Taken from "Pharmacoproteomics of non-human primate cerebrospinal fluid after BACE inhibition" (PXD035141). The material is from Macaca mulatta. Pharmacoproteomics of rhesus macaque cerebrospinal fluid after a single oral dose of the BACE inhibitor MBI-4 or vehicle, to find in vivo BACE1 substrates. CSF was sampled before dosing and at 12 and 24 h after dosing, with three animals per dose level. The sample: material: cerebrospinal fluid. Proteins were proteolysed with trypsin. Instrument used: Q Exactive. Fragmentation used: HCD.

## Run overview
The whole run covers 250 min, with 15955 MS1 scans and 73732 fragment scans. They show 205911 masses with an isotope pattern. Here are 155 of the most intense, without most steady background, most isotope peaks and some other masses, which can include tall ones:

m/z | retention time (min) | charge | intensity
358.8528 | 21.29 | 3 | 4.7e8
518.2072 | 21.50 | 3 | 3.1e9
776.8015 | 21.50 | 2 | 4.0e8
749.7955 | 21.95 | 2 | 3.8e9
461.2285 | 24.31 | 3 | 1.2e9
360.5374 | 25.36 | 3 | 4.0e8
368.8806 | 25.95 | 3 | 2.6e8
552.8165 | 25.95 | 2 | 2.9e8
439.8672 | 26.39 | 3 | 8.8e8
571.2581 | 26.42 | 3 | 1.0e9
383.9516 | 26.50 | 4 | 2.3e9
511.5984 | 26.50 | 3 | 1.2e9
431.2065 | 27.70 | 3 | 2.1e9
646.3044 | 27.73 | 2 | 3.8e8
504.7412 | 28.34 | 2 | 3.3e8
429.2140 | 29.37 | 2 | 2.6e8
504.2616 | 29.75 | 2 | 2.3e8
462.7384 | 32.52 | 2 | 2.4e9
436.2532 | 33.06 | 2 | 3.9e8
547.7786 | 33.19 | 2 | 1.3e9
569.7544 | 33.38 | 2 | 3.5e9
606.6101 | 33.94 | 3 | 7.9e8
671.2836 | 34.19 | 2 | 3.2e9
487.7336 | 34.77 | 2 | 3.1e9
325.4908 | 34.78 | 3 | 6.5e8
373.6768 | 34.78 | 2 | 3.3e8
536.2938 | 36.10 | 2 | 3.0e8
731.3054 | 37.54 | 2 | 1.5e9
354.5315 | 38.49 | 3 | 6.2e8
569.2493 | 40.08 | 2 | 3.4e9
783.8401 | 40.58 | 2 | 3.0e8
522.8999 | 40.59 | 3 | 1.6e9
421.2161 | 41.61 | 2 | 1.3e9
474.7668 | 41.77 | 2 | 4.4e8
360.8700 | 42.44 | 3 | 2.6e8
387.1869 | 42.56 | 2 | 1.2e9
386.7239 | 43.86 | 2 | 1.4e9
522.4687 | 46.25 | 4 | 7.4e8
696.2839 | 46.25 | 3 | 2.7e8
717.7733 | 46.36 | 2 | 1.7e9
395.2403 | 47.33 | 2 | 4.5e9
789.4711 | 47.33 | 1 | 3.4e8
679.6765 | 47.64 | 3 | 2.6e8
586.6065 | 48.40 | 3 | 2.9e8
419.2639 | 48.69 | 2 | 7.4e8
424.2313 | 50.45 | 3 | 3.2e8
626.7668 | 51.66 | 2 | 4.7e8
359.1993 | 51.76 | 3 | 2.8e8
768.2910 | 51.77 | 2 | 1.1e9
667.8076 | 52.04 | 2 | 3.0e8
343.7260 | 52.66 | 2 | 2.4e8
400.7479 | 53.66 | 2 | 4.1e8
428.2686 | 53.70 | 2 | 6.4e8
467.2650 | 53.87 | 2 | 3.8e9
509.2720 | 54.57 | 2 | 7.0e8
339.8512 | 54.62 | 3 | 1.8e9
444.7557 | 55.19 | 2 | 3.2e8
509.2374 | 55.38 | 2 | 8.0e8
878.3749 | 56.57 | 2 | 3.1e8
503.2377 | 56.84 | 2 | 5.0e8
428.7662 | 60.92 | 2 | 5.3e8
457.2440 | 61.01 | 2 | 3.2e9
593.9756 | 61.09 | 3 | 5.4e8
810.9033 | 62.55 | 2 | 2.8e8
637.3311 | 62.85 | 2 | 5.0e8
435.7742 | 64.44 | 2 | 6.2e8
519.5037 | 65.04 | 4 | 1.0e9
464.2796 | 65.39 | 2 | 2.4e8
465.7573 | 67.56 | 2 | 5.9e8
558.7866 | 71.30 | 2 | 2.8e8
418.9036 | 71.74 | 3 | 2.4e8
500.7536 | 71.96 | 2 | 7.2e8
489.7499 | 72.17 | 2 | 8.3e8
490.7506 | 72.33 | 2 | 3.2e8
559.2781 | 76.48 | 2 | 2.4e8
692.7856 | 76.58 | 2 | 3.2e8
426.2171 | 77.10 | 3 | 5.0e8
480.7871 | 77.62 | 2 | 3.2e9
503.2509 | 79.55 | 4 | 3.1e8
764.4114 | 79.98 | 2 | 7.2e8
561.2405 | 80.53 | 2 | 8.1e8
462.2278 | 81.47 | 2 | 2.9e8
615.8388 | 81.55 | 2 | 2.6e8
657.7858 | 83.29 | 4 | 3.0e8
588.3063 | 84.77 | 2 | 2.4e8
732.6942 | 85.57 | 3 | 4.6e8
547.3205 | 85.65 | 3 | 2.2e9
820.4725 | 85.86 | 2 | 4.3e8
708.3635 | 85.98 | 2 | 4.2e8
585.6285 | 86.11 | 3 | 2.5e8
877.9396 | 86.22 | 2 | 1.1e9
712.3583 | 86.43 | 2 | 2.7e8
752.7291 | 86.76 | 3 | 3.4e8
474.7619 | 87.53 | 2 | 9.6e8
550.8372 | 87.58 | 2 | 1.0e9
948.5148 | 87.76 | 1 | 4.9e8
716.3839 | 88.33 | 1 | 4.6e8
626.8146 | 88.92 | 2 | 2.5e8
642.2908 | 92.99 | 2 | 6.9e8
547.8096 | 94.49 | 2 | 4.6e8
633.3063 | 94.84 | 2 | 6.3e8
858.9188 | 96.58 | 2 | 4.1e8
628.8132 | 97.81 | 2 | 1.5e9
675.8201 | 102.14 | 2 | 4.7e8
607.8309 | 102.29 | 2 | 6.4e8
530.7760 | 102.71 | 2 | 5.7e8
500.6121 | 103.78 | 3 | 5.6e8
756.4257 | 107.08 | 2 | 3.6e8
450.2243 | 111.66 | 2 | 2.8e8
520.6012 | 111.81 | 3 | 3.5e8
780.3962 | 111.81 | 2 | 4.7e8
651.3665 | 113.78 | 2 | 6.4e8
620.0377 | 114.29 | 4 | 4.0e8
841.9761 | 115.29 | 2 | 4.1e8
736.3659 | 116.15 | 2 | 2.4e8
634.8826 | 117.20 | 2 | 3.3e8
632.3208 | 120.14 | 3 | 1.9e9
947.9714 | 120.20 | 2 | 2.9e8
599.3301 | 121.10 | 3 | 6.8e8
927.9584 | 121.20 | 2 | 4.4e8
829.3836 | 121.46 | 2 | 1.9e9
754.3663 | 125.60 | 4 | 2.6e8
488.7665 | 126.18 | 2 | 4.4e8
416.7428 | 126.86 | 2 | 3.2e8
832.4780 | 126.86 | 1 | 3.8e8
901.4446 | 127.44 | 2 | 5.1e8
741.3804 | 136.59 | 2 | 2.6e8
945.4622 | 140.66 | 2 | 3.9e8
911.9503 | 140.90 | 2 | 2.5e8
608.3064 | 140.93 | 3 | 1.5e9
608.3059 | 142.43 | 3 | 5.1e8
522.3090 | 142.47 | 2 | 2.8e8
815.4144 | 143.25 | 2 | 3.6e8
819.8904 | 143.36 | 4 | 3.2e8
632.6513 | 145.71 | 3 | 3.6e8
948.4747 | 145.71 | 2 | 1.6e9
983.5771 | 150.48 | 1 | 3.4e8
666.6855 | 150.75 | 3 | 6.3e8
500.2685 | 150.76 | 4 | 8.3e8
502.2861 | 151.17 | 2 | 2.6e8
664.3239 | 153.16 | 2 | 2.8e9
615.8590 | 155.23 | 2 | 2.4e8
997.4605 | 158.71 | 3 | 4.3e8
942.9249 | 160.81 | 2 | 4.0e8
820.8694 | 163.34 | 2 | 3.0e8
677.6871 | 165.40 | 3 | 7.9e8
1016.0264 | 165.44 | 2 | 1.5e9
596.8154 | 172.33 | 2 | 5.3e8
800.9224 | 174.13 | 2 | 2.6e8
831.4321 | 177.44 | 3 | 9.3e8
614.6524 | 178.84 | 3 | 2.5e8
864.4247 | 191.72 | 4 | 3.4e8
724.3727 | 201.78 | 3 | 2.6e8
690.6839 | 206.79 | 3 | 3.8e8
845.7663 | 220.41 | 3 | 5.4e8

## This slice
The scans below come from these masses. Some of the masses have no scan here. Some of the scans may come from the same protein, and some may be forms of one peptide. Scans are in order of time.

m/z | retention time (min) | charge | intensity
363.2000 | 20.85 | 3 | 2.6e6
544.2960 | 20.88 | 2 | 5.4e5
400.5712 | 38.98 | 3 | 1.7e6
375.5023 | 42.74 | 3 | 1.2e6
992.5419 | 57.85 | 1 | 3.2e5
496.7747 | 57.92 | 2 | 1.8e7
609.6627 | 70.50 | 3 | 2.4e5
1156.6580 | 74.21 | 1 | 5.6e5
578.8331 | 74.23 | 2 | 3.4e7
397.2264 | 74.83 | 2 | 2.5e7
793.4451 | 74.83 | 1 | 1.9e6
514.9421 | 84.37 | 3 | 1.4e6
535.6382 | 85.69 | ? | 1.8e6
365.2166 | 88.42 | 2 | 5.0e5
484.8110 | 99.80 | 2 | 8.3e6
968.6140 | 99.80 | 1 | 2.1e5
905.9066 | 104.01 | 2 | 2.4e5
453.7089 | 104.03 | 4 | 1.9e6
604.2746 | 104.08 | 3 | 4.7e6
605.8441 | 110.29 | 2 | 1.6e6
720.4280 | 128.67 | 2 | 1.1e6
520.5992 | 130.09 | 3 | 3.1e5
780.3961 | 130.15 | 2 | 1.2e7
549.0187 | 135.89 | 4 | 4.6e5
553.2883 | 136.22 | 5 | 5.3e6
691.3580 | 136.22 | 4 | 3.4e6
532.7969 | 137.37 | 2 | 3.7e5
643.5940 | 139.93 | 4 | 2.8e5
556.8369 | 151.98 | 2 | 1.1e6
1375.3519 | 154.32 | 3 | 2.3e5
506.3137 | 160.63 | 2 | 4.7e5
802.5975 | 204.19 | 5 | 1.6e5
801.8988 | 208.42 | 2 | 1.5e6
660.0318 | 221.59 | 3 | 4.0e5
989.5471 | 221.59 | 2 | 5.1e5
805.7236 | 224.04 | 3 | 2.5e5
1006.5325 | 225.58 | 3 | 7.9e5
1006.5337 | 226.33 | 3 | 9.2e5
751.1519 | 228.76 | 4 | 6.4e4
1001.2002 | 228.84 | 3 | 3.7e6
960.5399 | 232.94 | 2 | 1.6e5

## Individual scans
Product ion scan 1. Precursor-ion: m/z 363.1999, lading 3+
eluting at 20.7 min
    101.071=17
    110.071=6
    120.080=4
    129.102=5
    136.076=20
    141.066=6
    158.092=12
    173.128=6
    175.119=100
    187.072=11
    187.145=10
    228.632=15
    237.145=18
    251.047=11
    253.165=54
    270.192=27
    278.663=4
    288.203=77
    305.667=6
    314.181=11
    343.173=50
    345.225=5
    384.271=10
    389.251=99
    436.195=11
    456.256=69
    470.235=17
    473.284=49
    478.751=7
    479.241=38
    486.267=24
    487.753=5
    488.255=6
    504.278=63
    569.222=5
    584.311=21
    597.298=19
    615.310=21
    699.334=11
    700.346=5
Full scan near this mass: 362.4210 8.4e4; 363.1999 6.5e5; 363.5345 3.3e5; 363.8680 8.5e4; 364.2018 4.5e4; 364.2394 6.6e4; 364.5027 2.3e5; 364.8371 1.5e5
First choice: IRADQDTIR (0.99)
Identified fragments:
y1	175.119
y2	288.203
y3	389.251
y4	504.278
y8++	487.753
b2	270.192
b4	456.256
b4++	228.632
b5	584.311
y1-NH3	158.092
y4-H2O	486.267
y5-NH3	615.310
y8-H2O++	478.751
y8-NH3++	479.241
b2-NH3	253.165
internal AD	187.072
internal RAD	343.173
imm(Q)	101.071

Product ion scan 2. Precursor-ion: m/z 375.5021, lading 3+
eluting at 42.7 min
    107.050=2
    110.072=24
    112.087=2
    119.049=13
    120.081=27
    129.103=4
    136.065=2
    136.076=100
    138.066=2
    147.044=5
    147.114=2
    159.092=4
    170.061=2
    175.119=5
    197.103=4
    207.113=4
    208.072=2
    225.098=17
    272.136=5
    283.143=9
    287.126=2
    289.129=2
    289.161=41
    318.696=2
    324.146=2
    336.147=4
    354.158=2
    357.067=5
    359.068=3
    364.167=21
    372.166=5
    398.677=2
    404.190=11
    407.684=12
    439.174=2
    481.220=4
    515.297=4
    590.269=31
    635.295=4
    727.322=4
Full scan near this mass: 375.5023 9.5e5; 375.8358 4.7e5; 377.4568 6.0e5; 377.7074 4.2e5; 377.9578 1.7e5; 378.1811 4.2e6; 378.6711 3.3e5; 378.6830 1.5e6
First choice: YFSHWDNR (0.99)
Identified fragments:
y1	175.119
y2	289.161
y3	404.190
y4	590.269
y5	727.322
y5++	364.167
y6++	407.684
y7++	481.220
y2-NH3	272.136
y4-NH3++	287.126
y6-H2O++	398.677
a2	283.143
internal SH-CO	197.103
internal SH	225.098
internal HW	324.146
internal FSH-H2O	354.158
internal FSH	372.166
internal HWD	439.174
imm(H)	110.072
imm(R-NH3)	112.087
imm(F)	120.081
imm(Y)	136.076
imm(W)	159.092

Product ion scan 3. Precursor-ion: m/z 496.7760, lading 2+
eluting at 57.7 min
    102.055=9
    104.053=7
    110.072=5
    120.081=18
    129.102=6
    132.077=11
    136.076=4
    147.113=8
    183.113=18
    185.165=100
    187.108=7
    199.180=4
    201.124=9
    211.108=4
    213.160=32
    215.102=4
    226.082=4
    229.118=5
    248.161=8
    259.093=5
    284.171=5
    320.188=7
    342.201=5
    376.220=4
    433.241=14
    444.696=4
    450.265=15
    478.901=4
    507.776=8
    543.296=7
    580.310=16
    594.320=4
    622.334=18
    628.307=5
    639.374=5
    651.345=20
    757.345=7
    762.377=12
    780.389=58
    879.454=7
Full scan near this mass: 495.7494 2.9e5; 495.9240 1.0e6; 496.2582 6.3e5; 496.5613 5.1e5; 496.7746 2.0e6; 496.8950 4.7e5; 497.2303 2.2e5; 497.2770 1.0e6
First choice: LVEAFGGATK (0.99)
Identified fragments:
y1	147.113
y2	248.161
y4	376.220
y5	433.241
y6	580.310
y7	651.345
y8	780.389
y9	879.454
b2	213.160
b3	342.201
y1-H2O	129.102
y8-H2O	762.377
a2	185.165
internal VE-CO	201.124
internal VE-H2O	211.108
internal VE	229.118
imm(E)	102.055
imm(F)	120.081

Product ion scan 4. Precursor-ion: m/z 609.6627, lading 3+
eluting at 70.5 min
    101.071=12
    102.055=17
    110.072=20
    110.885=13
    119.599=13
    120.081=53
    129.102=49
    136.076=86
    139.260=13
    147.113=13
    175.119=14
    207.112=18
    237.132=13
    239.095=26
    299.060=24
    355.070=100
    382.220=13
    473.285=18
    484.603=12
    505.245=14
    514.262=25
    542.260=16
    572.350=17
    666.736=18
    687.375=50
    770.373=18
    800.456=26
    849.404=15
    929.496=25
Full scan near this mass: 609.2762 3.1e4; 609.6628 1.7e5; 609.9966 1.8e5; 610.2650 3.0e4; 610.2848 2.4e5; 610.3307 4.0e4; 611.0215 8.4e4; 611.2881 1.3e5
First choice: QRQEVEKELDVLQGR (0.99)
Identified fragments:
y1	175.119
y4	473.285
y5	572.350
y6	687.375
y7	800.456
y8	929.496
b4	542.260
b6	770.373
b8++	514.262
a1	101.071
imm(E)	102.055

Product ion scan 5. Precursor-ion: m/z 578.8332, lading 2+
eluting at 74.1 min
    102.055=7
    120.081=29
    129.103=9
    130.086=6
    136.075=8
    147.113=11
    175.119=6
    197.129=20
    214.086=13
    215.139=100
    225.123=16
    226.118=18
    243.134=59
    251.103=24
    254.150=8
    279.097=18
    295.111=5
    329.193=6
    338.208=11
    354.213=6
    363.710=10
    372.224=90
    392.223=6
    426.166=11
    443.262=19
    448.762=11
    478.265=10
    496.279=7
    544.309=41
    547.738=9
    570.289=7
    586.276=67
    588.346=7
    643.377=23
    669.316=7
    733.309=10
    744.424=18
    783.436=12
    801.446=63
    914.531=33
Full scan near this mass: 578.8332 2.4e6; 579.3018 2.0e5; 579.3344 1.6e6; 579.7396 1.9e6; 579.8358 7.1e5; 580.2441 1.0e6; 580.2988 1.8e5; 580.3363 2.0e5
First choice: ELLGTVTAPQK (0.99)
Identified fragments:
y1	147.113
y3	372.224
y4	443.262
y5	544.309
y6	643.377
y7	744.424
y8	801.446
y9	914.531
b2	243.134
y1-H2O	129.103
y1-NH3	130.086
y3-H2O	354.213
y7-H2O++	363.710
y8-H2O	783.436
y8-H2O++	392.223
y9-H2O++	448.762
b2-H2O	225.123
b3-H2O	338.208
b5-H2O	496.279
a1	102.055
a2	215.139
internal PQ	226.118
Another precursor seems to contribute: DYFM(+15.99)PC(+57.02)PGR, charge 2, m/z 579.74; its peaks: y1 175.119, b2 279.097, y3 329.193, b3 426.166, y5 586.276, y6 733.309

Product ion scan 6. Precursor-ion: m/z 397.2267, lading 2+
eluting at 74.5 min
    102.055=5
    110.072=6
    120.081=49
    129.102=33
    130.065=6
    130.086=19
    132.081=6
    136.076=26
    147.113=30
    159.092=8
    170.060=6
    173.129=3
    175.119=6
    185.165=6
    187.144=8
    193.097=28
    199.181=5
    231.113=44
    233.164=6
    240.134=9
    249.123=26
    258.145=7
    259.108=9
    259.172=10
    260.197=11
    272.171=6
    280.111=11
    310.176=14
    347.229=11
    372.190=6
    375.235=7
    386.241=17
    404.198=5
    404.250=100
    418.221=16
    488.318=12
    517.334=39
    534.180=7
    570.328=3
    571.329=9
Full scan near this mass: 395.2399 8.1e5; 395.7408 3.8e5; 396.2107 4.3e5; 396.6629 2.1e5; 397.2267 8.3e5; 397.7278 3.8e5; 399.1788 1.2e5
First choice: EFLGSLK (0.99)
Identified fragments:
y1	147.113
y2	260.197
y3	347.229
y4	404.250
y5	517.334
y5++	259.172
y1-H2O	129.102
y1-NH3	130.086
y4-H2O	386.241
b2-H2O	259.108
b3-H2O	372.190
a1	102.055
a2	249.123
internal LGS-H2O	240.134
internal LGS	258.145
imm(F)	120.081

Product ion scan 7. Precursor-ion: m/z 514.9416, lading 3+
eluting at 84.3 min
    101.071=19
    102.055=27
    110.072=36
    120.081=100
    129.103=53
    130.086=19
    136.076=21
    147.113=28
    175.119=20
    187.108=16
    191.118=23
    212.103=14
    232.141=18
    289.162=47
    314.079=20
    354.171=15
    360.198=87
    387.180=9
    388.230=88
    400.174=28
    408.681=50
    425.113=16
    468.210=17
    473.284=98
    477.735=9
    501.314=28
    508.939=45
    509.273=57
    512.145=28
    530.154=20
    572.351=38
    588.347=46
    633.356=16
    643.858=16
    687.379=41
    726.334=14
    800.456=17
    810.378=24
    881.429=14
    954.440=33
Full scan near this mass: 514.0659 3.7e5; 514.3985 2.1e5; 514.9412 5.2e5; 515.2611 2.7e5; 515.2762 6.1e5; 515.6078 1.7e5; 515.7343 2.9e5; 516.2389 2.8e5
Relative to scan 4, the neutral mass is about 284.16 Da lighter. The peaks in common include scan 4's y1, y4, y5, y6 and y7.
First choice: QEVEKELDVLQGR (0.99)
Identified fragments:
y1	175.119
y2	232.141
y3	360.198
y4	473.284
y5	572.351
y6	687.379
y7	800.456
b4-H2O	468.210
b6-NH3	726.334
b8-NH3	954.440
a1	101.071
prec-H2O+++	508.939
prec-NH3+++	509.273
imm(E)	102.055

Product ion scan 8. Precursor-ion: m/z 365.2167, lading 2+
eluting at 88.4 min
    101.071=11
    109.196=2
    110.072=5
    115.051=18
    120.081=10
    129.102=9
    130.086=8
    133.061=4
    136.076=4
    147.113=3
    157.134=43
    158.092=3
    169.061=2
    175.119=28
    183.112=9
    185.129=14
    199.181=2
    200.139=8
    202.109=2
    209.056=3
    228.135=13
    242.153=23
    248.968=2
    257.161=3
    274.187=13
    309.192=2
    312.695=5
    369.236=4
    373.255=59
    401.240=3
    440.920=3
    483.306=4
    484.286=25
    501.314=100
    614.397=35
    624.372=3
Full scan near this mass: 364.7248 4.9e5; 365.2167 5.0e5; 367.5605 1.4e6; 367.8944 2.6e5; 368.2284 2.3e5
First choice: ALGDVVR (0.50); anything else (0.50)
Identified fragments:
y1	175.119
y2	274.187
y3	373.255
b2	185.129
b3	242.153
y1-NH3	158.092
y2-NH3	257.161
a2	157.134

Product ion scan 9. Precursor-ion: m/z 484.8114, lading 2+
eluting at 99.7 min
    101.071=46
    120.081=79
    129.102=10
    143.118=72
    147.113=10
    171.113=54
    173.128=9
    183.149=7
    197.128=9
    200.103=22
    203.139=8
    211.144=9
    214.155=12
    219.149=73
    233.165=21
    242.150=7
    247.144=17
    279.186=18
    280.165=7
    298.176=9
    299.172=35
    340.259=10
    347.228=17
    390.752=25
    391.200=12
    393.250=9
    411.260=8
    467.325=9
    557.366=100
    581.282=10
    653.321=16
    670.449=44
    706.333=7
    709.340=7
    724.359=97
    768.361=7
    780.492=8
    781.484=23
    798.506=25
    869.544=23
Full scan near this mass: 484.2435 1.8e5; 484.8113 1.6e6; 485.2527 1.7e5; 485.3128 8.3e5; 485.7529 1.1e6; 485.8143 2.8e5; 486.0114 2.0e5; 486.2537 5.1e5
First choice: VAQLPLSLK (0.99)
Identified fragments:
y1	147.113
y3	347.228
y5	557.366
y5++	279.186
y6	670.449
y7	798.506
y8	869.544
b2	171.113
b3	299.172
y1-H2O	129.102
y7-H2O	780.492
y7-NH3	781.484
y7-H2O++	390.752
a2	143.118
internal LP-CO	183.149
internal AQ	200.103
internal LP	211.144
internal QL-CO	214.155
internal QL	242.150
internal PLS-H2O	280.165
internal PLS	298.176
internal LPLS	411.260
imm(Q)	101.071

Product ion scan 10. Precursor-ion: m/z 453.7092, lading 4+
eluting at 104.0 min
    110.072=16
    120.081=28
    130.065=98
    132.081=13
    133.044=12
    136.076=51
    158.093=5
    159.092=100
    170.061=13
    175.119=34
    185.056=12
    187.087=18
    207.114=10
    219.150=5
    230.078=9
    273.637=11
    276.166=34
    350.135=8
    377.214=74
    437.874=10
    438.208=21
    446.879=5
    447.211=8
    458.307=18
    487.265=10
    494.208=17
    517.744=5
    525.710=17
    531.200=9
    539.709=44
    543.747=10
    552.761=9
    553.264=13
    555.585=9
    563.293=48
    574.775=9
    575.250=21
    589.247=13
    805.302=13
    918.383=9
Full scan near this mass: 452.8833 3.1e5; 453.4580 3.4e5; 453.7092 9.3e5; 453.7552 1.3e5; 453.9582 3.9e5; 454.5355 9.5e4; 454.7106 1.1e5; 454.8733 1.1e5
First choice: DNDWHHIC(+57.02)VAWTTR selected as M+1 (0.99)
Identified fragments:
y1	175.119
y2	276.166
y3	377.214
y4	563.293
b2	230.078
b6	805.302
b7	918.383
b8++	539.709
b9++	589.247
y1-NH3	158.093
y4-NH3++	273.637
y7-H2O++	438.208
b8-NH3++	531.200
imm(H)	110.072
imm(C(cam))	133.044
imm(W)	159.092

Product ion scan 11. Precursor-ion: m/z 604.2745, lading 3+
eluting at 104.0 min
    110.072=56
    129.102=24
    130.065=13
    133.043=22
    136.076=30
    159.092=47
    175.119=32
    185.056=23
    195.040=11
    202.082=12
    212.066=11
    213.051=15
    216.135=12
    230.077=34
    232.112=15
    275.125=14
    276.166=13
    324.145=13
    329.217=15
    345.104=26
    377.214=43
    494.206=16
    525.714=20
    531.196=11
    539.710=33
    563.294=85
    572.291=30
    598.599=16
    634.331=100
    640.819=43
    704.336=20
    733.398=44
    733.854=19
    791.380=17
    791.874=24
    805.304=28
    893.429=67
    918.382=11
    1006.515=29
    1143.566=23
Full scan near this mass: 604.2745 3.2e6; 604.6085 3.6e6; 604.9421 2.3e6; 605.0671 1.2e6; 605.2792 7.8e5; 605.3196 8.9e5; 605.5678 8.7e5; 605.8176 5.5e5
First choice: DNDWHHIC(+57.02)VAWTTR (0.99)
Identified fragments:
y1	175.119
y2	276.166
y3	377.214
y4	563.294
y5	634.331
y6	733.398
y7	893.429
y8	1006.515
y9	1143.566
y9++	572.291
y10++	640.819
y11++	733.854
b2	230.077
b3	345.104
b6	805.304
b7	918.382
b8++	539.710
b2-H2O	212.066
b2-NH3	213.051
b8-NH3++	531.196
a2	202.082
prec-NH3+++	598.599
internal HH	275.125
internal WH	324.145
imm(H)	110.072
imm(C(cam))	133.043
imm(W)	159.092

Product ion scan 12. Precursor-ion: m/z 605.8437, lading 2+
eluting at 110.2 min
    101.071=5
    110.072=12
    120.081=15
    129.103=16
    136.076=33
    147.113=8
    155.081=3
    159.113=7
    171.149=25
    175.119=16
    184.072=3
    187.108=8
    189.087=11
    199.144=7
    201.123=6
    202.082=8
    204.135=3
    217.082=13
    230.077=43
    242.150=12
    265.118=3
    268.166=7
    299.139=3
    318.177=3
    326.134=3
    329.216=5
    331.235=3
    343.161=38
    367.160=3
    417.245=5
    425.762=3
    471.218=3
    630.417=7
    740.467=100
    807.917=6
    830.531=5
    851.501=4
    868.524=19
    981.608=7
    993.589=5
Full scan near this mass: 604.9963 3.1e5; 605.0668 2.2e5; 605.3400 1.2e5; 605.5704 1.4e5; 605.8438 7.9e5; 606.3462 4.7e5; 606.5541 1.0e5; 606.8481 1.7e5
First choice: NDLQPLLIER (0.99)
Identified fragments:
y1	175.119
y3	417.245
y6	740.467
y7	868.524
y8	981.608
b2	230.077
b3	343.161
b4	471.218
y7-NH3	851.501
y7-H2O++	425.762
b3-NH3	326.134
a2	202.082
internal LQ	242.150
imm(Q)	101.071

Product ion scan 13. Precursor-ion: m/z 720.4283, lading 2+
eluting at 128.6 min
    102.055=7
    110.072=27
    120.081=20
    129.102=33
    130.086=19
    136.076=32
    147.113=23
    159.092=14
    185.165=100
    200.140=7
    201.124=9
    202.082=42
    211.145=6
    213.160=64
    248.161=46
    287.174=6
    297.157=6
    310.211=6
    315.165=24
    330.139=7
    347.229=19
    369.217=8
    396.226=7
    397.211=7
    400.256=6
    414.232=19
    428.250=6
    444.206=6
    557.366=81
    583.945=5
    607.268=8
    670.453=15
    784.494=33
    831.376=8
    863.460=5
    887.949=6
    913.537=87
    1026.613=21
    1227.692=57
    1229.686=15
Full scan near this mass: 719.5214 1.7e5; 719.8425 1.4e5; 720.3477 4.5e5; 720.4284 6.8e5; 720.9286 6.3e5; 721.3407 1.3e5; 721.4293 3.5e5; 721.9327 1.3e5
First choice: VLSNIENLPLVTK (0.99)
Identified fragments:
y1	147.113
y2	248.161
y3	347.229
y5	557.366
y6	670.453
y7	784.494
y8	913.537
y9	1026.613
y11	1227.692
b2	213.160
b4	414.232
y1-H2O	129.102
y1-NH3	130.086
b4-H2O	396.226
b4-NH3	397.211
a2	185.165
internal LS	201.124
internal SN	202.082
internal LP	211.145
internal LSN-H2O	297.157
internal PLV	310.211
internal LSN	315.165
internal LSNI	428.250
internal SNIE	444.206
imm(E)	102.055

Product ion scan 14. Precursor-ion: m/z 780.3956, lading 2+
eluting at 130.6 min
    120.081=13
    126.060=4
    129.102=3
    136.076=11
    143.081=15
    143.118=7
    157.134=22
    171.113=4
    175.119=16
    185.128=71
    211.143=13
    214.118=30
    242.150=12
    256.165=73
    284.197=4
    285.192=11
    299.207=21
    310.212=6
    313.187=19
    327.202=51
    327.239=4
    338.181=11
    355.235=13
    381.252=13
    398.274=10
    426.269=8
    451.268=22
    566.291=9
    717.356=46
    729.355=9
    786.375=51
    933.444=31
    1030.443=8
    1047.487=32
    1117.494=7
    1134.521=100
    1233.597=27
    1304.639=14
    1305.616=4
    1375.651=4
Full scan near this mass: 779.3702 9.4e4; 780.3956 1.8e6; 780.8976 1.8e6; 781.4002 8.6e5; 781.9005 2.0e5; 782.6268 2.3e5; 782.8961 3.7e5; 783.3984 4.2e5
First choice: LAAAVSNFGYDLYR (0.99)
Identified fragments:
y1	175.119
y2	338.181
y3	451.268
y4	566.291
y5	729.355
y6	786.375
y7	933.444
y8	1047.487
y9	1134.521
y10	1233.597
y11	1304.639
y12	1375.651
b2	185.128
b3	256.165
b4	327.202
b5	426.269
y9-NH3	1117.494
a2	157.134
a4	299.207
a5	398.274
internal AA	143.081
internal AV-CO	143.118
internal AV	171.113
internal AAA	214.118
internal AAV	242.150
internal AAAV	313.187
imm(F)	120.081
imm(Y)	136.076

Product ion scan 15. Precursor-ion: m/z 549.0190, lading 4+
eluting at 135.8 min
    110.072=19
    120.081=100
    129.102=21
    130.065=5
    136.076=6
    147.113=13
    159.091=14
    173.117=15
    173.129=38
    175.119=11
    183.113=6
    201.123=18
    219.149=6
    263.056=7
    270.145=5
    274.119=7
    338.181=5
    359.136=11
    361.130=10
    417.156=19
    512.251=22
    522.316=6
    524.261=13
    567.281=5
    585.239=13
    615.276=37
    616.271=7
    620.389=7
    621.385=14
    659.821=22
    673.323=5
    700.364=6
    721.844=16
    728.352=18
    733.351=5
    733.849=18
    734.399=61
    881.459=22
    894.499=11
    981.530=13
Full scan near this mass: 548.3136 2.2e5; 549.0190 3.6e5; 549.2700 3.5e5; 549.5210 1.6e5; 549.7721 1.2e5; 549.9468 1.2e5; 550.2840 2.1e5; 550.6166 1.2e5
First choice: AGDKENIFNADHFPLWYR (0.99)
Identified fragments:
y1	175.119
y2	338.181
y3	524.261
y5	734.399
y6	881.459
y8++	567.281
y10++	659.821
y11++	733.351
b6	615.276
b7	728.352
a7	700.364
imm(H)	110.072
imm(F)	120.081
imm(Y)	136.076
imm(W)	159.091

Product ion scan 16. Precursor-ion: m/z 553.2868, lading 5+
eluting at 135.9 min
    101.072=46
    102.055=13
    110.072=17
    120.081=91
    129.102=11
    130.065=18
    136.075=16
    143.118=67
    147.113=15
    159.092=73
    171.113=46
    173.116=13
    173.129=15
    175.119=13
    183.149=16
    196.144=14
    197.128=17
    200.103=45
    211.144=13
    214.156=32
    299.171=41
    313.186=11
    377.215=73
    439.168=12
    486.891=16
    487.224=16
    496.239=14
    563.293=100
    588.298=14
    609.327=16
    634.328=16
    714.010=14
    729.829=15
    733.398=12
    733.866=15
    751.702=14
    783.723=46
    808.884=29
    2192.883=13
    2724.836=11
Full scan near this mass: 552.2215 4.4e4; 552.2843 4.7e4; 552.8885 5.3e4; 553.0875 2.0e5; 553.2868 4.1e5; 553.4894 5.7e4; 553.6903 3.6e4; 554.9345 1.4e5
First choice: VAQLPLSLKDNDWHHIC(+57.02)VAWTTR selected as M+2 (0.85); anything else (0.15)
Identified fragments:
y1	175.119
y3	377.215
y4	563.293
y5	634.328
y6	733.398
y11++	733.866
y19+++	783.723
b2	171.113
b3	299.171
a2	143.118
internal LP-CO	183.149
internal AQ	200.103
internal LP	211.144
internal AQL	313.186
imm(Q)	101.072
imm(H)	110.072
imm(W)	159.092

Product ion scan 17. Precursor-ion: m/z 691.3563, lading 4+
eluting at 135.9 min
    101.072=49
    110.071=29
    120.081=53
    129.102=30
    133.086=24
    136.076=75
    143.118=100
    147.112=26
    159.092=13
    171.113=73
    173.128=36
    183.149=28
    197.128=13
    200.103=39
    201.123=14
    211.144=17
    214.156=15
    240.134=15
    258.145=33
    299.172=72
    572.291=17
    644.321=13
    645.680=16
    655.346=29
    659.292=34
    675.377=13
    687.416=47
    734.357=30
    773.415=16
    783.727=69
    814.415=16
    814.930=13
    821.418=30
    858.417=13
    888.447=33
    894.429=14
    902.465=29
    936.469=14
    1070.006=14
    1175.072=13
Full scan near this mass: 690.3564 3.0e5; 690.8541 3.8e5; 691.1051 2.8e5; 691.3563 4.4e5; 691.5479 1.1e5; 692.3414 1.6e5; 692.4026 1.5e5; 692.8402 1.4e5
First choice: VAQLPLSLKDNDWHHIC(+57.02)VAWTTR selected as M+2 (0.40); anything else (0.60)
Identified fragments:
y9++	572.291
y17++	1070.006
y19++	1175.072
y19+++	783.727
y20+++	821.418
b2	171.113
b3	299.172
a2	143.118
imm(Q)	101.072
imm(H)	110.071
imm(W)	159.092

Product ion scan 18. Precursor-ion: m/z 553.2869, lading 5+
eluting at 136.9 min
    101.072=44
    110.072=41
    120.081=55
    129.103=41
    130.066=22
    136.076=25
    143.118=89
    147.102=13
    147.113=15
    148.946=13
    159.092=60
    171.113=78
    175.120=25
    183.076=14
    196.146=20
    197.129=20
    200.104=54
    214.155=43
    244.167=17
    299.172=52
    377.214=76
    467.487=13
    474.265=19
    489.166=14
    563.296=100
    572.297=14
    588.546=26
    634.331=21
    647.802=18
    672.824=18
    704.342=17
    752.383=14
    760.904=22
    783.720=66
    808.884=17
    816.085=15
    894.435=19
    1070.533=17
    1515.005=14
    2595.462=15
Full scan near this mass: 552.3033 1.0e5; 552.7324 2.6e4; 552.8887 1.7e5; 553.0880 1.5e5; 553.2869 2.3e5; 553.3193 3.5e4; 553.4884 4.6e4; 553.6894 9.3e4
First choice: VAQLPLSLKDNDWHHIC(+57.02)VAWTTR selected as M+2 (0.85); anything else (0.15)
Identified fragments:
y1	175.120
y3	377.214
y4	563.296
y5	634.331
y9++	572.297
y19+++	783.720
b2	171.113
b3	299.172
a2	143.118
internal AQ	200.104
imm(Q)	101.072
imm(H)	110.072
imm(W)	159.092

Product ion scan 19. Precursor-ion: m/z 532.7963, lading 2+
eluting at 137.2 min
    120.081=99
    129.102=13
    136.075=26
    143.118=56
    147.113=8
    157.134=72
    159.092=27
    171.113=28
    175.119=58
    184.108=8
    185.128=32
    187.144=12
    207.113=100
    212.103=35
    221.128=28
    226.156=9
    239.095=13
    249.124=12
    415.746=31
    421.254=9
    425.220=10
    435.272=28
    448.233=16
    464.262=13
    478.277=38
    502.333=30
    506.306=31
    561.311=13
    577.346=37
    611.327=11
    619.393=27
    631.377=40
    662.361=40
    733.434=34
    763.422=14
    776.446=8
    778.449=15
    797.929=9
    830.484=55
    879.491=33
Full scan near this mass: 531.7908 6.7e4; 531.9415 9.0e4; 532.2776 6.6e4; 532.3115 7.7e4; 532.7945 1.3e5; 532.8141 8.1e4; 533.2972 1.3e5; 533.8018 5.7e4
First choice: SFPNLAFIR (0.90)
Identified fragments:
y1	175.119
y3	435.272
y4	506.306
y5	619.393
y6	733.434
y7	830.484
y7++	415.746
a2	207.113
imm(F)	120.081

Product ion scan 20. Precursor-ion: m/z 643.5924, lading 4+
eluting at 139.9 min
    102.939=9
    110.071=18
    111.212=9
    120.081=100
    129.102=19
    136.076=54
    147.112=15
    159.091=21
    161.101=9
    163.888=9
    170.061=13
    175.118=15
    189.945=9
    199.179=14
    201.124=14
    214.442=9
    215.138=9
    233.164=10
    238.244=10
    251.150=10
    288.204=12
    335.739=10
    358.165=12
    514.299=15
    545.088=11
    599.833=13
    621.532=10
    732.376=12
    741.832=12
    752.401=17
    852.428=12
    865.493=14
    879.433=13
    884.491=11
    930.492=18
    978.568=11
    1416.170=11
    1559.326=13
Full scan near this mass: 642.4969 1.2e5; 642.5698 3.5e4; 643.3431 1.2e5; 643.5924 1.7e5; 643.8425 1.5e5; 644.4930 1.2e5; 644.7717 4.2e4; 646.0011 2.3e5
First choice: LGIHGYAFAITNNGYILTHPELR selected as M+1 (0.50); LGIHGYAFAITNN(+0.98)GYILTHPELR (0.35); anything else (0.15)
Deamidation and a 13C precursor both add about 1 Da.
Identified fragments (first sequence):
y1	175.118
y2	288.204
y4	514.299
y6	752.401
y7	865.493
y8	978.568
y10++	599.833
b9	930.492
internal IT	215.138
internal IH	251.150
imm(H)	110.071
imm(F)	120.081
imm(Y)	136.076

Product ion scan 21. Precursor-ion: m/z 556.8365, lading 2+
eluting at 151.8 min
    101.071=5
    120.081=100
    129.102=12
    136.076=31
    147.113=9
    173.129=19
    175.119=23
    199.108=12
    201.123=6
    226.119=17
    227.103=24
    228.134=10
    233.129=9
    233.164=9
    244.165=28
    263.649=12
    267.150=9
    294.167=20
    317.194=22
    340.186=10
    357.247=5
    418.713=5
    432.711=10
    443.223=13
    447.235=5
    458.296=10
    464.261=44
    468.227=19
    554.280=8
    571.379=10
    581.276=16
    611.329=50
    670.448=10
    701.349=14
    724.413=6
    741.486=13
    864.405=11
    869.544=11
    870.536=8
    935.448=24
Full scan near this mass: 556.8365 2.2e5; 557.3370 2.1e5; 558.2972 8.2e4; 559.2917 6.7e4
First choice: (+43.01)-TVQAVLTLPK (0.70); (+43.01)-TVQAVLTIPK (0.20)
I/L variants: identical fragment masses.
Identified fragments (first sequence):
y1	147.113
y2	244.165
y3	357.247
y4	458.296
y5	571.379
y6	670.448
y7	741.486
y8	869.544
b4	443.223
y1-H2O	129.102
b2-H2O	226.119
imm(Q)	101.071

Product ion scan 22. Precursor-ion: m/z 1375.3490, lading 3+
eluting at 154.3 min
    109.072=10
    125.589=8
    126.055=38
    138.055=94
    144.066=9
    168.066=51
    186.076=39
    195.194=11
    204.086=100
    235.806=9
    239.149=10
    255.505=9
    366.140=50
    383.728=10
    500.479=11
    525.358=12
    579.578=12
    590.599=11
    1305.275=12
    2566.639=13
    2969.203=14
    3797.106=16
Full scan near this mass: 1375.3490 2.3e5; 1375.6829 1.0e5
First choice: unassigned

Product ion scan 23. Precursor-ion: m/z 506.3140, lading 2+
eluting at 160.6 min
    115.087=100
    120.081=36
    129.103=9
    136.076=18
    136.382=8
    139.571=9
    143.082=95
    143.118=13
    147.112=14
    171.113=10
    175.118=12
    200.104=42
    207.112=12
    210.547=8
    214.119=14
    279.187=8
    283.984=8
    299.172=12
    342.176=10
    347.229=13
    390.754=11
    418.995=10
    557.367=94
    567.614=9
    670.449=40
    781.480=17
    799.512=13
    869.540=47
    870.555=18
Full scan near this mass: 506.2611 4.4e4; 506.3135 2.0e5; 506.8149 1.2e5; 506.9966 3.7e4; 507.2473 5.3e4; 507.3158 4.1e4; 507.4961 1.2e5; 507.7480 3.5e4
Against scan 9, this peptide measures about 43.01 Da heavier. The peaks in common include that scan's y1, y3, y5, y5++, y6 and y8. Moved by the same mass: scan 9's b2 to 214.119, b3 to 342.176.
First choice: (+43.01)-VAQLPLSLK (0.85); anything else (0.15)
Identified fragments:
y1	147.112
y3	347.229
y5	557.367
y5++	279.187
y6	670.449
y8	869.540
b1	143.082
b2	214.119
b3	342.176
y1-H2O	129.103
y7-NH3	781.480
y7-H2O++	390.754
a1	115.087
internal AQ	200.104

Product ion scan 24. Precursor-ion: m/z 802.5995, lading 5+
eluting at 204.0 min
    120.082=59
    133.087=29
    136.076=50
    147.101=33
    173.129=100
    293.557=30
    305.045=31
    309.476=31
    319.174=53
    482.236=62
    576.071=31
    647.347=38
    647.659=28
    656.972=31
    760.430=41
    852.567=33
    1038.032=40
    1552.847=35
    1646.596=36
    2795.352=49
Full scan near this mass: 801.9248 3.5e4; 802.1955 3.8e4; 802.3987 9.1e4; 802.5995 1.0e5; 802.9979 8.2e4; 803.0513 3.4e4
First choice: TVSDSKPHLSLQLIFFDGEEAFLHWSPQDSLYGSR selected as M+2 (0.60); anything else (0.40)
Identified fragments:
y3	319.174
y4	482.236
b12++	647.347
b14++	760.430
a2	173.129
imm(F)	120.082
imm(Y)	136.076

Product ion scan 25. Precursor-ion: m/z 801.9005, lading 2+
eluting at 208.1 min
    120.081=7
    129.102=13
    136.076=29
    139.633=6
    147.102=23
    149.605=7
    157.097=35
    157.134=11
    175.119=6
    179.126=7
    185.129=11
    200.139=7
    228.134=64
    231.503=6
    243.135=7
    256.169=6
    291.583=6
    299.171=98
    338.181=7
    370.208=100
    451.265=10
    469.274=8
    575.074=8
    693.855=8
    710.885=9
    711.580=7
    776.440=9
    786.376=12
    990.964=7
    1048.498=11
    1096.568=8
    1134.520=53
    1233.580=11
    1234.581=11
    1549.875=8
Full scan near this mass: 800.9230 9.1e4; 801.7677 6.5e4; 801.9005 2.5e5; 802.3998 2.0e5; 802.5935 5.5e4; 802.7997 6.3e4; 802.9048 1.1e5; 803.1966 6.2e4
Relative to scan 14, this peptide measures about 43.01 Da heavier. Recurring here: that scan's y1, y2, y3, y6, y9 and y10. Moved by the same mass: scan 14's b2 to 228.134, b3 to 299.171, b4 to 370.208, b5 to 469.274.
First choice: (+43.01)-LAAAVSNFGYDLYR (0.90)
Identified fragments:
y1	175.119
y2	338.181
y3	451.265
y6	786.376
y9	1134.520
y10	1233.580
b1	157.097
b2	228.134
b3	299.171
b4	370.208
b5	469.274
a1	129.102
a2	200.139
imm(F)	120.081
imm(Y)	136.076
y10 isotope	1234.581

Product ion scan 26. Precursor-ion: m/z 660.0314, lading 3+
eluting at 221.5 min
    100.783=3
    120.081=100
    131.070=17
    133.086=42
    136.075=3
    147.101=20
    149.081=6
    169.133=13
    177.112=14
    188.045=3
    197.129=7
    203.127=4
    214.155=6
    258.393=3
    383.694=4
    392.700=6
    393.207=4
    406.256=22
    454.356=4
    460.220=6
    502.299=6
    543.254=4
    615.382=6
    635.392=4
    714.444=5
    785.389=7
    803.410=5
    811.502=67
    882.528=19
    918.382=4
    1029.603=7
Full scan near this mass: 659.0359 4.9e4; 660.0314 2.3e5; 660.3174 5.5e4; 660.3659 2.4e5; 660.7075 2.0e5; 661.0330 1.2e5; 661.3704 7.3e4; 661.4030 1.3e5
First choice: QLPSFQTFFAPVLDVIR (0.90)
Identified fragments:
y4	502.299
y5	615.382
y6	714.444
y7	811.502
y7++	406.256
y8	882.528
y9	1029.603
b7-NH3	785.389
a2	214.155
internal PV-CO	169.133
internal PV	197.129
internal PSFQ	460.220
imm(F)	120.081

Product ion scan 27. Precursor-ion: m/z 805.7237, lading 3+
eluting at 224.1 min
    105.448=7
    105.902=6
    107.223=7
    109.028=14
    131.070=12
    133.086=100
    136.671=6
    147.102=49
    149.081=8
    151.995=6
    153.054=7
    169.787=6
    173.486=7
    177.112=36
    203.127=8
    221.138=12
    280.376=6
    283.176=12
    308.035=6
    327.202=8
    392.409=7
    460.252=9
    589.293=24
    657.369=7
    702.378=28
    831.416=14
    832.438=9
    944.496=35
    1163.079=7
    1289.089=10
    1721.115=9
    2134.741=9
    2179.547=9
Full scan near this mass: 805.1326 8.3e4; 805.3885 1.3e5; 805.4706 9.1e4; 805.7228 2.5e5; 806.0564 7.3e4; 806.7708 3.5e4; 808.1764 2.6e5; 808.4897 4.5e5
First choice: DTMADGPWDSPALILELEDAVR selected as M+1 (0.60); anything else (0.40)
Identified fragments:
y4	460.252
y5	589.293
y6	702.378
y7	831.416
y8	944.496

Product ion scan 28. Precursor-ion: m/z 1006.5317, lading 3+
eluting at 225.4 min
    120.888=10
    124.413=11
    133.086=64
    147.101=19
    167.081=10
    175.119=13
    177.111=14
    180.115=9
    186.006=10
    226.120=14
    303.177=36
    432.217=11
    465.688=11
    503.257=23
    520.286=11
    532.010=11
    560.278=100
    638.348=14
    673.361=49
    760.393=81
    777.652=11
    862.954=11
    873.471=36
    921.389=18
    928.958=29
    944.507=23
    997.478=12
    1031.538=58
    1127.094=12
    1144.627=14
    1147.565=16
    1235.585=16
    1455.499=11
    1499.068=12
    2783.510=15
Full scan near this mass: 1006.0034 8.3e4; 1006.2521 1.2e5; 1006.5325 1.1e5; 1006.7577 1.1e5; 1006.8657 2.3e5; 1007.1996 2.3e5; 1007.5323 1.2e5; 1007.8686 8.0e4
First choice: SSM(+15.99)SPTTNVLLSPLSVATALSALSLGAEQR (0.90)
Identified fragments:
y1	175.119
y2	303.177
y3	432.217
y4	503.257
y5	560.278
y6	673.361
y7	760.393
y8	873.471
y9	944.507
y10	1031.538
y11	1144.627
b9	921.389
b11	1147.565

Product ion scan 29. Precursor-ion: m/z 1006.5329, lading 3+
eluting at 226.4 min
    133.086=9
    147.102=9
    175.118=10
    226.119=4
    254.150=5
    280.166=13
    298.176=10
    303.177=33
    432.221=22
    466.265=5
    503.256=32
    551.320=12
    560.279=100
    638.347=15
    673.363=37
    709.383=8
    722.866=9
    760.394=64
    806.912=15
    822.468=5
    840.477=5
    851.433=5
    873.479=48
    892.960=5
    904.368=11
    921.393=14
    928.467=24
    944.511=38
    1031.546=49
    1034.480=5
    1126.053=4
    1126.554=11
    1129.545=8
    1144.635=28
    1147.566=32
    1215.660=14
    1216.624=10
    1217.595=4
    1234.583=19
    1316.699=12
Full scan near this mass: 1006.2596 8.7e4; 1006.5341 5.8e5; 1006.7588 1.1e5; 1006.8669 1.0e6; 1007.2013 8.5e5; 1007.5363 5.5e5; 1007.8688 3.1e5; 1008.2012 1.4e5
Same precursor as scan 28. Shared peaks include that scan's y4, y5, y6, y7, y8, y9, y10 and y11.
First choice: SSM(+15.99)SPTTNVLLSPLSVATALSALSLGAEQR (0.99)
Identified fragments:
y1	175.118
y2	303.177
y3	432.221
y4	503.256
y5	560.279
y6	673.363
y7	760.394
y8	873.479
y9	944.511
y10	1031.546
y11	1144.635
y12	1215.660
b9	921.393
b10	1034.480
b11	1147.566
b12	1234.583
b9-NH3	904.368
b11-H2O	1129.545
internal LSP-H2O	280.166
internal LSP	298.176

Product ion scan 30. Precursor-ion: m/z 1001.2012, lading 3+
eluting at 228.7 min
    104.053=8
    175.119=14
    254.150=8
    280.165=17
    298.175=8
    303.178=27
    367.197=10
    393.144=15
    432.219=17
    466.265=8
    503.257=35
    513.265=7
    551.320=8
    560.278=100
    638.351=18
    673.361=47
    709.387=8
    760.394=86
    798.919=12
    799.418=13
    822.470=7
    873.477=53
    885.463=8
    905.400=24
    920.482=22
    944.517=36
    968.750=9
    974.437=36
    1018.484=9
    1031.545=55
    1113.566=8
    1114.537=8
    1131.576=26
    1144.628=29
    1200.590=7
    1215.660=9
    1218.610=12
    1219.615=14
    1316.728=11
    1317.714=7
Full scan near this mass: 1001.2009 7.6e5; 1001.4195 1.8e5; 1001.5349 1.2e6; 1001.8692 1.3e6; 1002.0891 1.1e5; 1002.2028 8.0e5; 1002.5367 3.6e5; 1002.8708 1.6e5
Compared with scan 28, the neutral mass is about 15.99 Da lighter. Recurring here: that scan's y4, y5, y6, y7, y8, y9, y10 and y11. Shifted by that mass: scan 28's b9 to 905.400, b11 to 1131.576.
First choice: SSMSPTTNVLLSPLSVATALSALSLGAEQR (0.99)
Identified fragments:
y1	175.119
y2	303.178
y3	432.219
y4	503.257
y5	560.278
y6	673.361
y7	760.394
y8	873.477
y9	944.517
y10	1031.545
y11	1144.628
y12	1215.660
y13	1316.728
b4	393.144
b9	905.400
b10	1018.484
b11	1131.576
b12	1218.610
b11-H2O	1113.566
b11-NH3	1114.537
b12-H2O	1200.590
internal LSP-H2O	280.165
internal LSP	298.175
internal PTTNV	513.265
imm(M)	104.053
b12 isotope	1219.615

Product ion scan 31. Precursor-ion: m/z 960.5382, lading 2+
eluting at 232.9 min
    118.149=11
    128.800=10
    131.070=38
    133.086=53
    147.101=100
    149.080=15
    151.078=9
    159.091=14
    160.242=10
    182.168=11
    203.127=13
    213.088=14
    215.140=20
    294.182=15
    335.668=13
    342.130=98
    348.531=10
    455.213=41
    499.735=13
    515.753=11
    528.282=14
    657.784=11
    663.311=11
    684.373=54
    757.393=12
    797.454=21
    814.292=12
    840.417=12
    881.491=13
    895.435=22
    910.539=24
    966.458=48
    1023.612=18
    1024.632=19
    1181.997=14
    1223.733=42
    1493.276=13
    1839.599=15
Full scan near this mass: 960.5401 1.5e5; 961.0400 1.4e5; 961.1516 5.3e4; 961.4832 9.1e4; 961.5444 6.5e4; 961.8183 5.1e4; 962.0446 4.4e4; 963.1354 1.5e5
First choice: ELPDEISILLLGVAYFK (0.99)
Identified fragments:
y2	294.182
y4	528.282
y6	684.373
y7	797.454
y8	910.539
y9	1023.612
y11	1223.733
b4	455.213
a2	215.140
internal PDE	342.130

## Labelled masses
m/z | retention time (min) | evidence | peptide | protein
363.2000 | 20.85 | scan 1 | IRADQDTIR | NPTXR
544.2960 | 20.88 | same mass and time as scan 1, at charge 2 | IRADQDTIR | NPTXR
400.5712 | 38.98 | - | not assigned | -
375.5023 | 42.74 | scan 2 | YFSHWDNR | QPCT
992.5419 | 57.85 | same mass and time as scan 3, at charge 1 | LVEAFGGATK | NPTXR
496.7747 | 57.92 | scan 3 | LVEAFGGATK | NPTXR
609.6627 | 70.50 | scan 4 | QRQEVEKELDVLQGR | NPTXR
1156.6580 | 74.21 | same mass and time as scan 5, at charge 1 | ELLGTVTAPQK | SERPINF1
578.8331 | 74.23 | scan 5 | ELLGTVTAPQK | SERPINF1
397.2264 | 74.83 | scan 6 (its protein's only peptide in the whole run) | EFLGSLK | ECRG4 (rests on one peptide)
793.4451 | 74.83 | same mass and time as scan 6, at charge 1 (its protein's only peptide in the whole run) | EFLGSLK | ECRG4 (rests on one peptide)
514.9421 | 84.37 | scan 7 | QEVEKELDVLQGR | NPTXR
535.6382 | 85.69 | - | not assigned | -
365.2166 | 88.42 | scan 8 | ALGDVVR (only a guess) | CACNA2D3, if the peptide is right
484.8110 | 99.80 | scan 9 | VAQLPLSLK | NPTXR
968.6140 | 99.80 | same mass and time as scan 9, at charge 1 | VAQLPLSLK | NPTXR
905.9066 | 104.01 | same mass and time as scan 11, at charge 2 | DNDWHHIC(+57.02)VAWTTR | NPTXR
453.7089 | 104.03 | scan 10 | DNDWHHIC(+57.02)VAWTTR selected as M+1 | NPTXR
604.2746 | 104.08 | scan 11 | DNDWHHIC(+57.02)VAWTTR | NPTXR
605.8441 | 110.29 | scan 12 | NDLQPLLIER | QPCT
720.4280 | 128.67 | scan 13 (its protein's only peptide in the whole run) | VLSNIENLPLVTK | SLURP2 (rests on one peptide)
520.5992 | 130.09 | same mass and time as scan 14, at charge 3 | LAAAVSNFGYDLYR | SERPINF1
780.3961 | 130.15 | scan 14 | LAAAVSNFGYDLYR | SERPINF1
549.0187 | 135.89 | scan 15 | AGDKENIFNADHFPLWYR | CACNA2D3
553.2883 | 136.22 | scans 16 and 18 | VAQLPLSLKDNDWHHIC(+57.02)VAWTTR selected as M+2 | NPTXR
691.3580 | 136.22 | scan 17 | VAQLPLSLKDNDWHHIC(+57.02)VAWTTR selected as M+2 (only a guess) | NPTXR, if the peptide is right
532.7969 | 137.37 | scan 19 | SFPNLAFIR | PRELP
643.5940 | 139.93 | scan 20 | LGIHGYAFAITNNGYILTHPELR selected as M+1 (uncertain) | CACNA2D3
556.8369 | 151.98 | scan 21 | (+43.01)-TVQAVLTLPK (I or L uncertain) | SERPINF1
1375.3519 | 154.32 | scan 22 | not assigned | -
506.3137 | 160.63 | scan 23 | (+43.01)-VAQLPLSLK | NPTXR
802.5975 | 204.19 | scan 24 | TVSDSKPHLSLQLIFFDGEEAFLHWSPQDSLYGSR selected as M+2 (uncertain) | QPCT, if the peptide is right
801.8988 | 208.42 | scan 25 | (+43.01)-LAAAVSNFGYDLYR | SERPINF1
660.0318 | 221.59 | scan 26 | QLPSFQTFFAPVLDVIR | ESAM
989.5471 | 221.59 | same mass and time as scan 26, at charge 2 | QLPSFQTFFAPVLDVIR | ESAM
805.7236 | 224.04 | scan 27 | DTMADGPWDSPALILELEDAVR selected as M+1 (uncertain) | NPTXR, if the peptide is right
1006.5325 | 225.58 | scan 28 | SSM(+15.99)SPTTNVLLSPLSVATALSALSLGAEQR | SERPINF1
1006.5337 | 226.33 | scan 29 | SSM(+15.99)SPTTNVLLSPLSVATALSALSLGAEQR | SERPINF1
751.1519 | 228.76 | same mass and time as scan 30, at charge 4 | SSMSPTTNVLLSPLSVATALSALSLGAEQR | SERPINF1
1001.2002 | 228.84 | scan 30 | SSMSPTTNVLLSPLSVATALSALSLGAEQR | SERPINF1
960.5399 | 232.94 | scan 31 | ELPDEISILLLGVAYFK | SERPINF1

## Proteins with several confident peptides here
- Scans 1, 3, 4, 7, 9, 10, 11, 16, 18 and 23: 7 peptides of Neuronal pentraxin receptor (NPTXR, H9FS44). These scans cover residues 144-152, 263-277, 367-389 and 479-488 of its 500 residues. Scans 17 and 27 may belong here too.
- Scans 2 and 12: 2 peptides of Glutaminyl-peptide cyclotransferase (QPCT, G7N9U7). These scans cover residues 68-77 and 145-152 of its 361 residues. Scan 24 may belong here too.
- Scans 5, 14, 21, 25, 28, 29, 30 and 31: 5 peptides of Serpin family F member 1 (SERPINF1, F6ZGR2). These scans cover residues 54-67, 70-99, 124-134, 198-214 and 307-316 of its 418 residues.
- Scans 15 and 20: 2 peptides of Calcium voltage-gated channel auxiliary subunit alpha2delta 3 (CACNA2D3, A0A5F8A3X2). These scans cover residues 518-540 and 754-771 of its 1108 residues. Scan 8 may belong here too.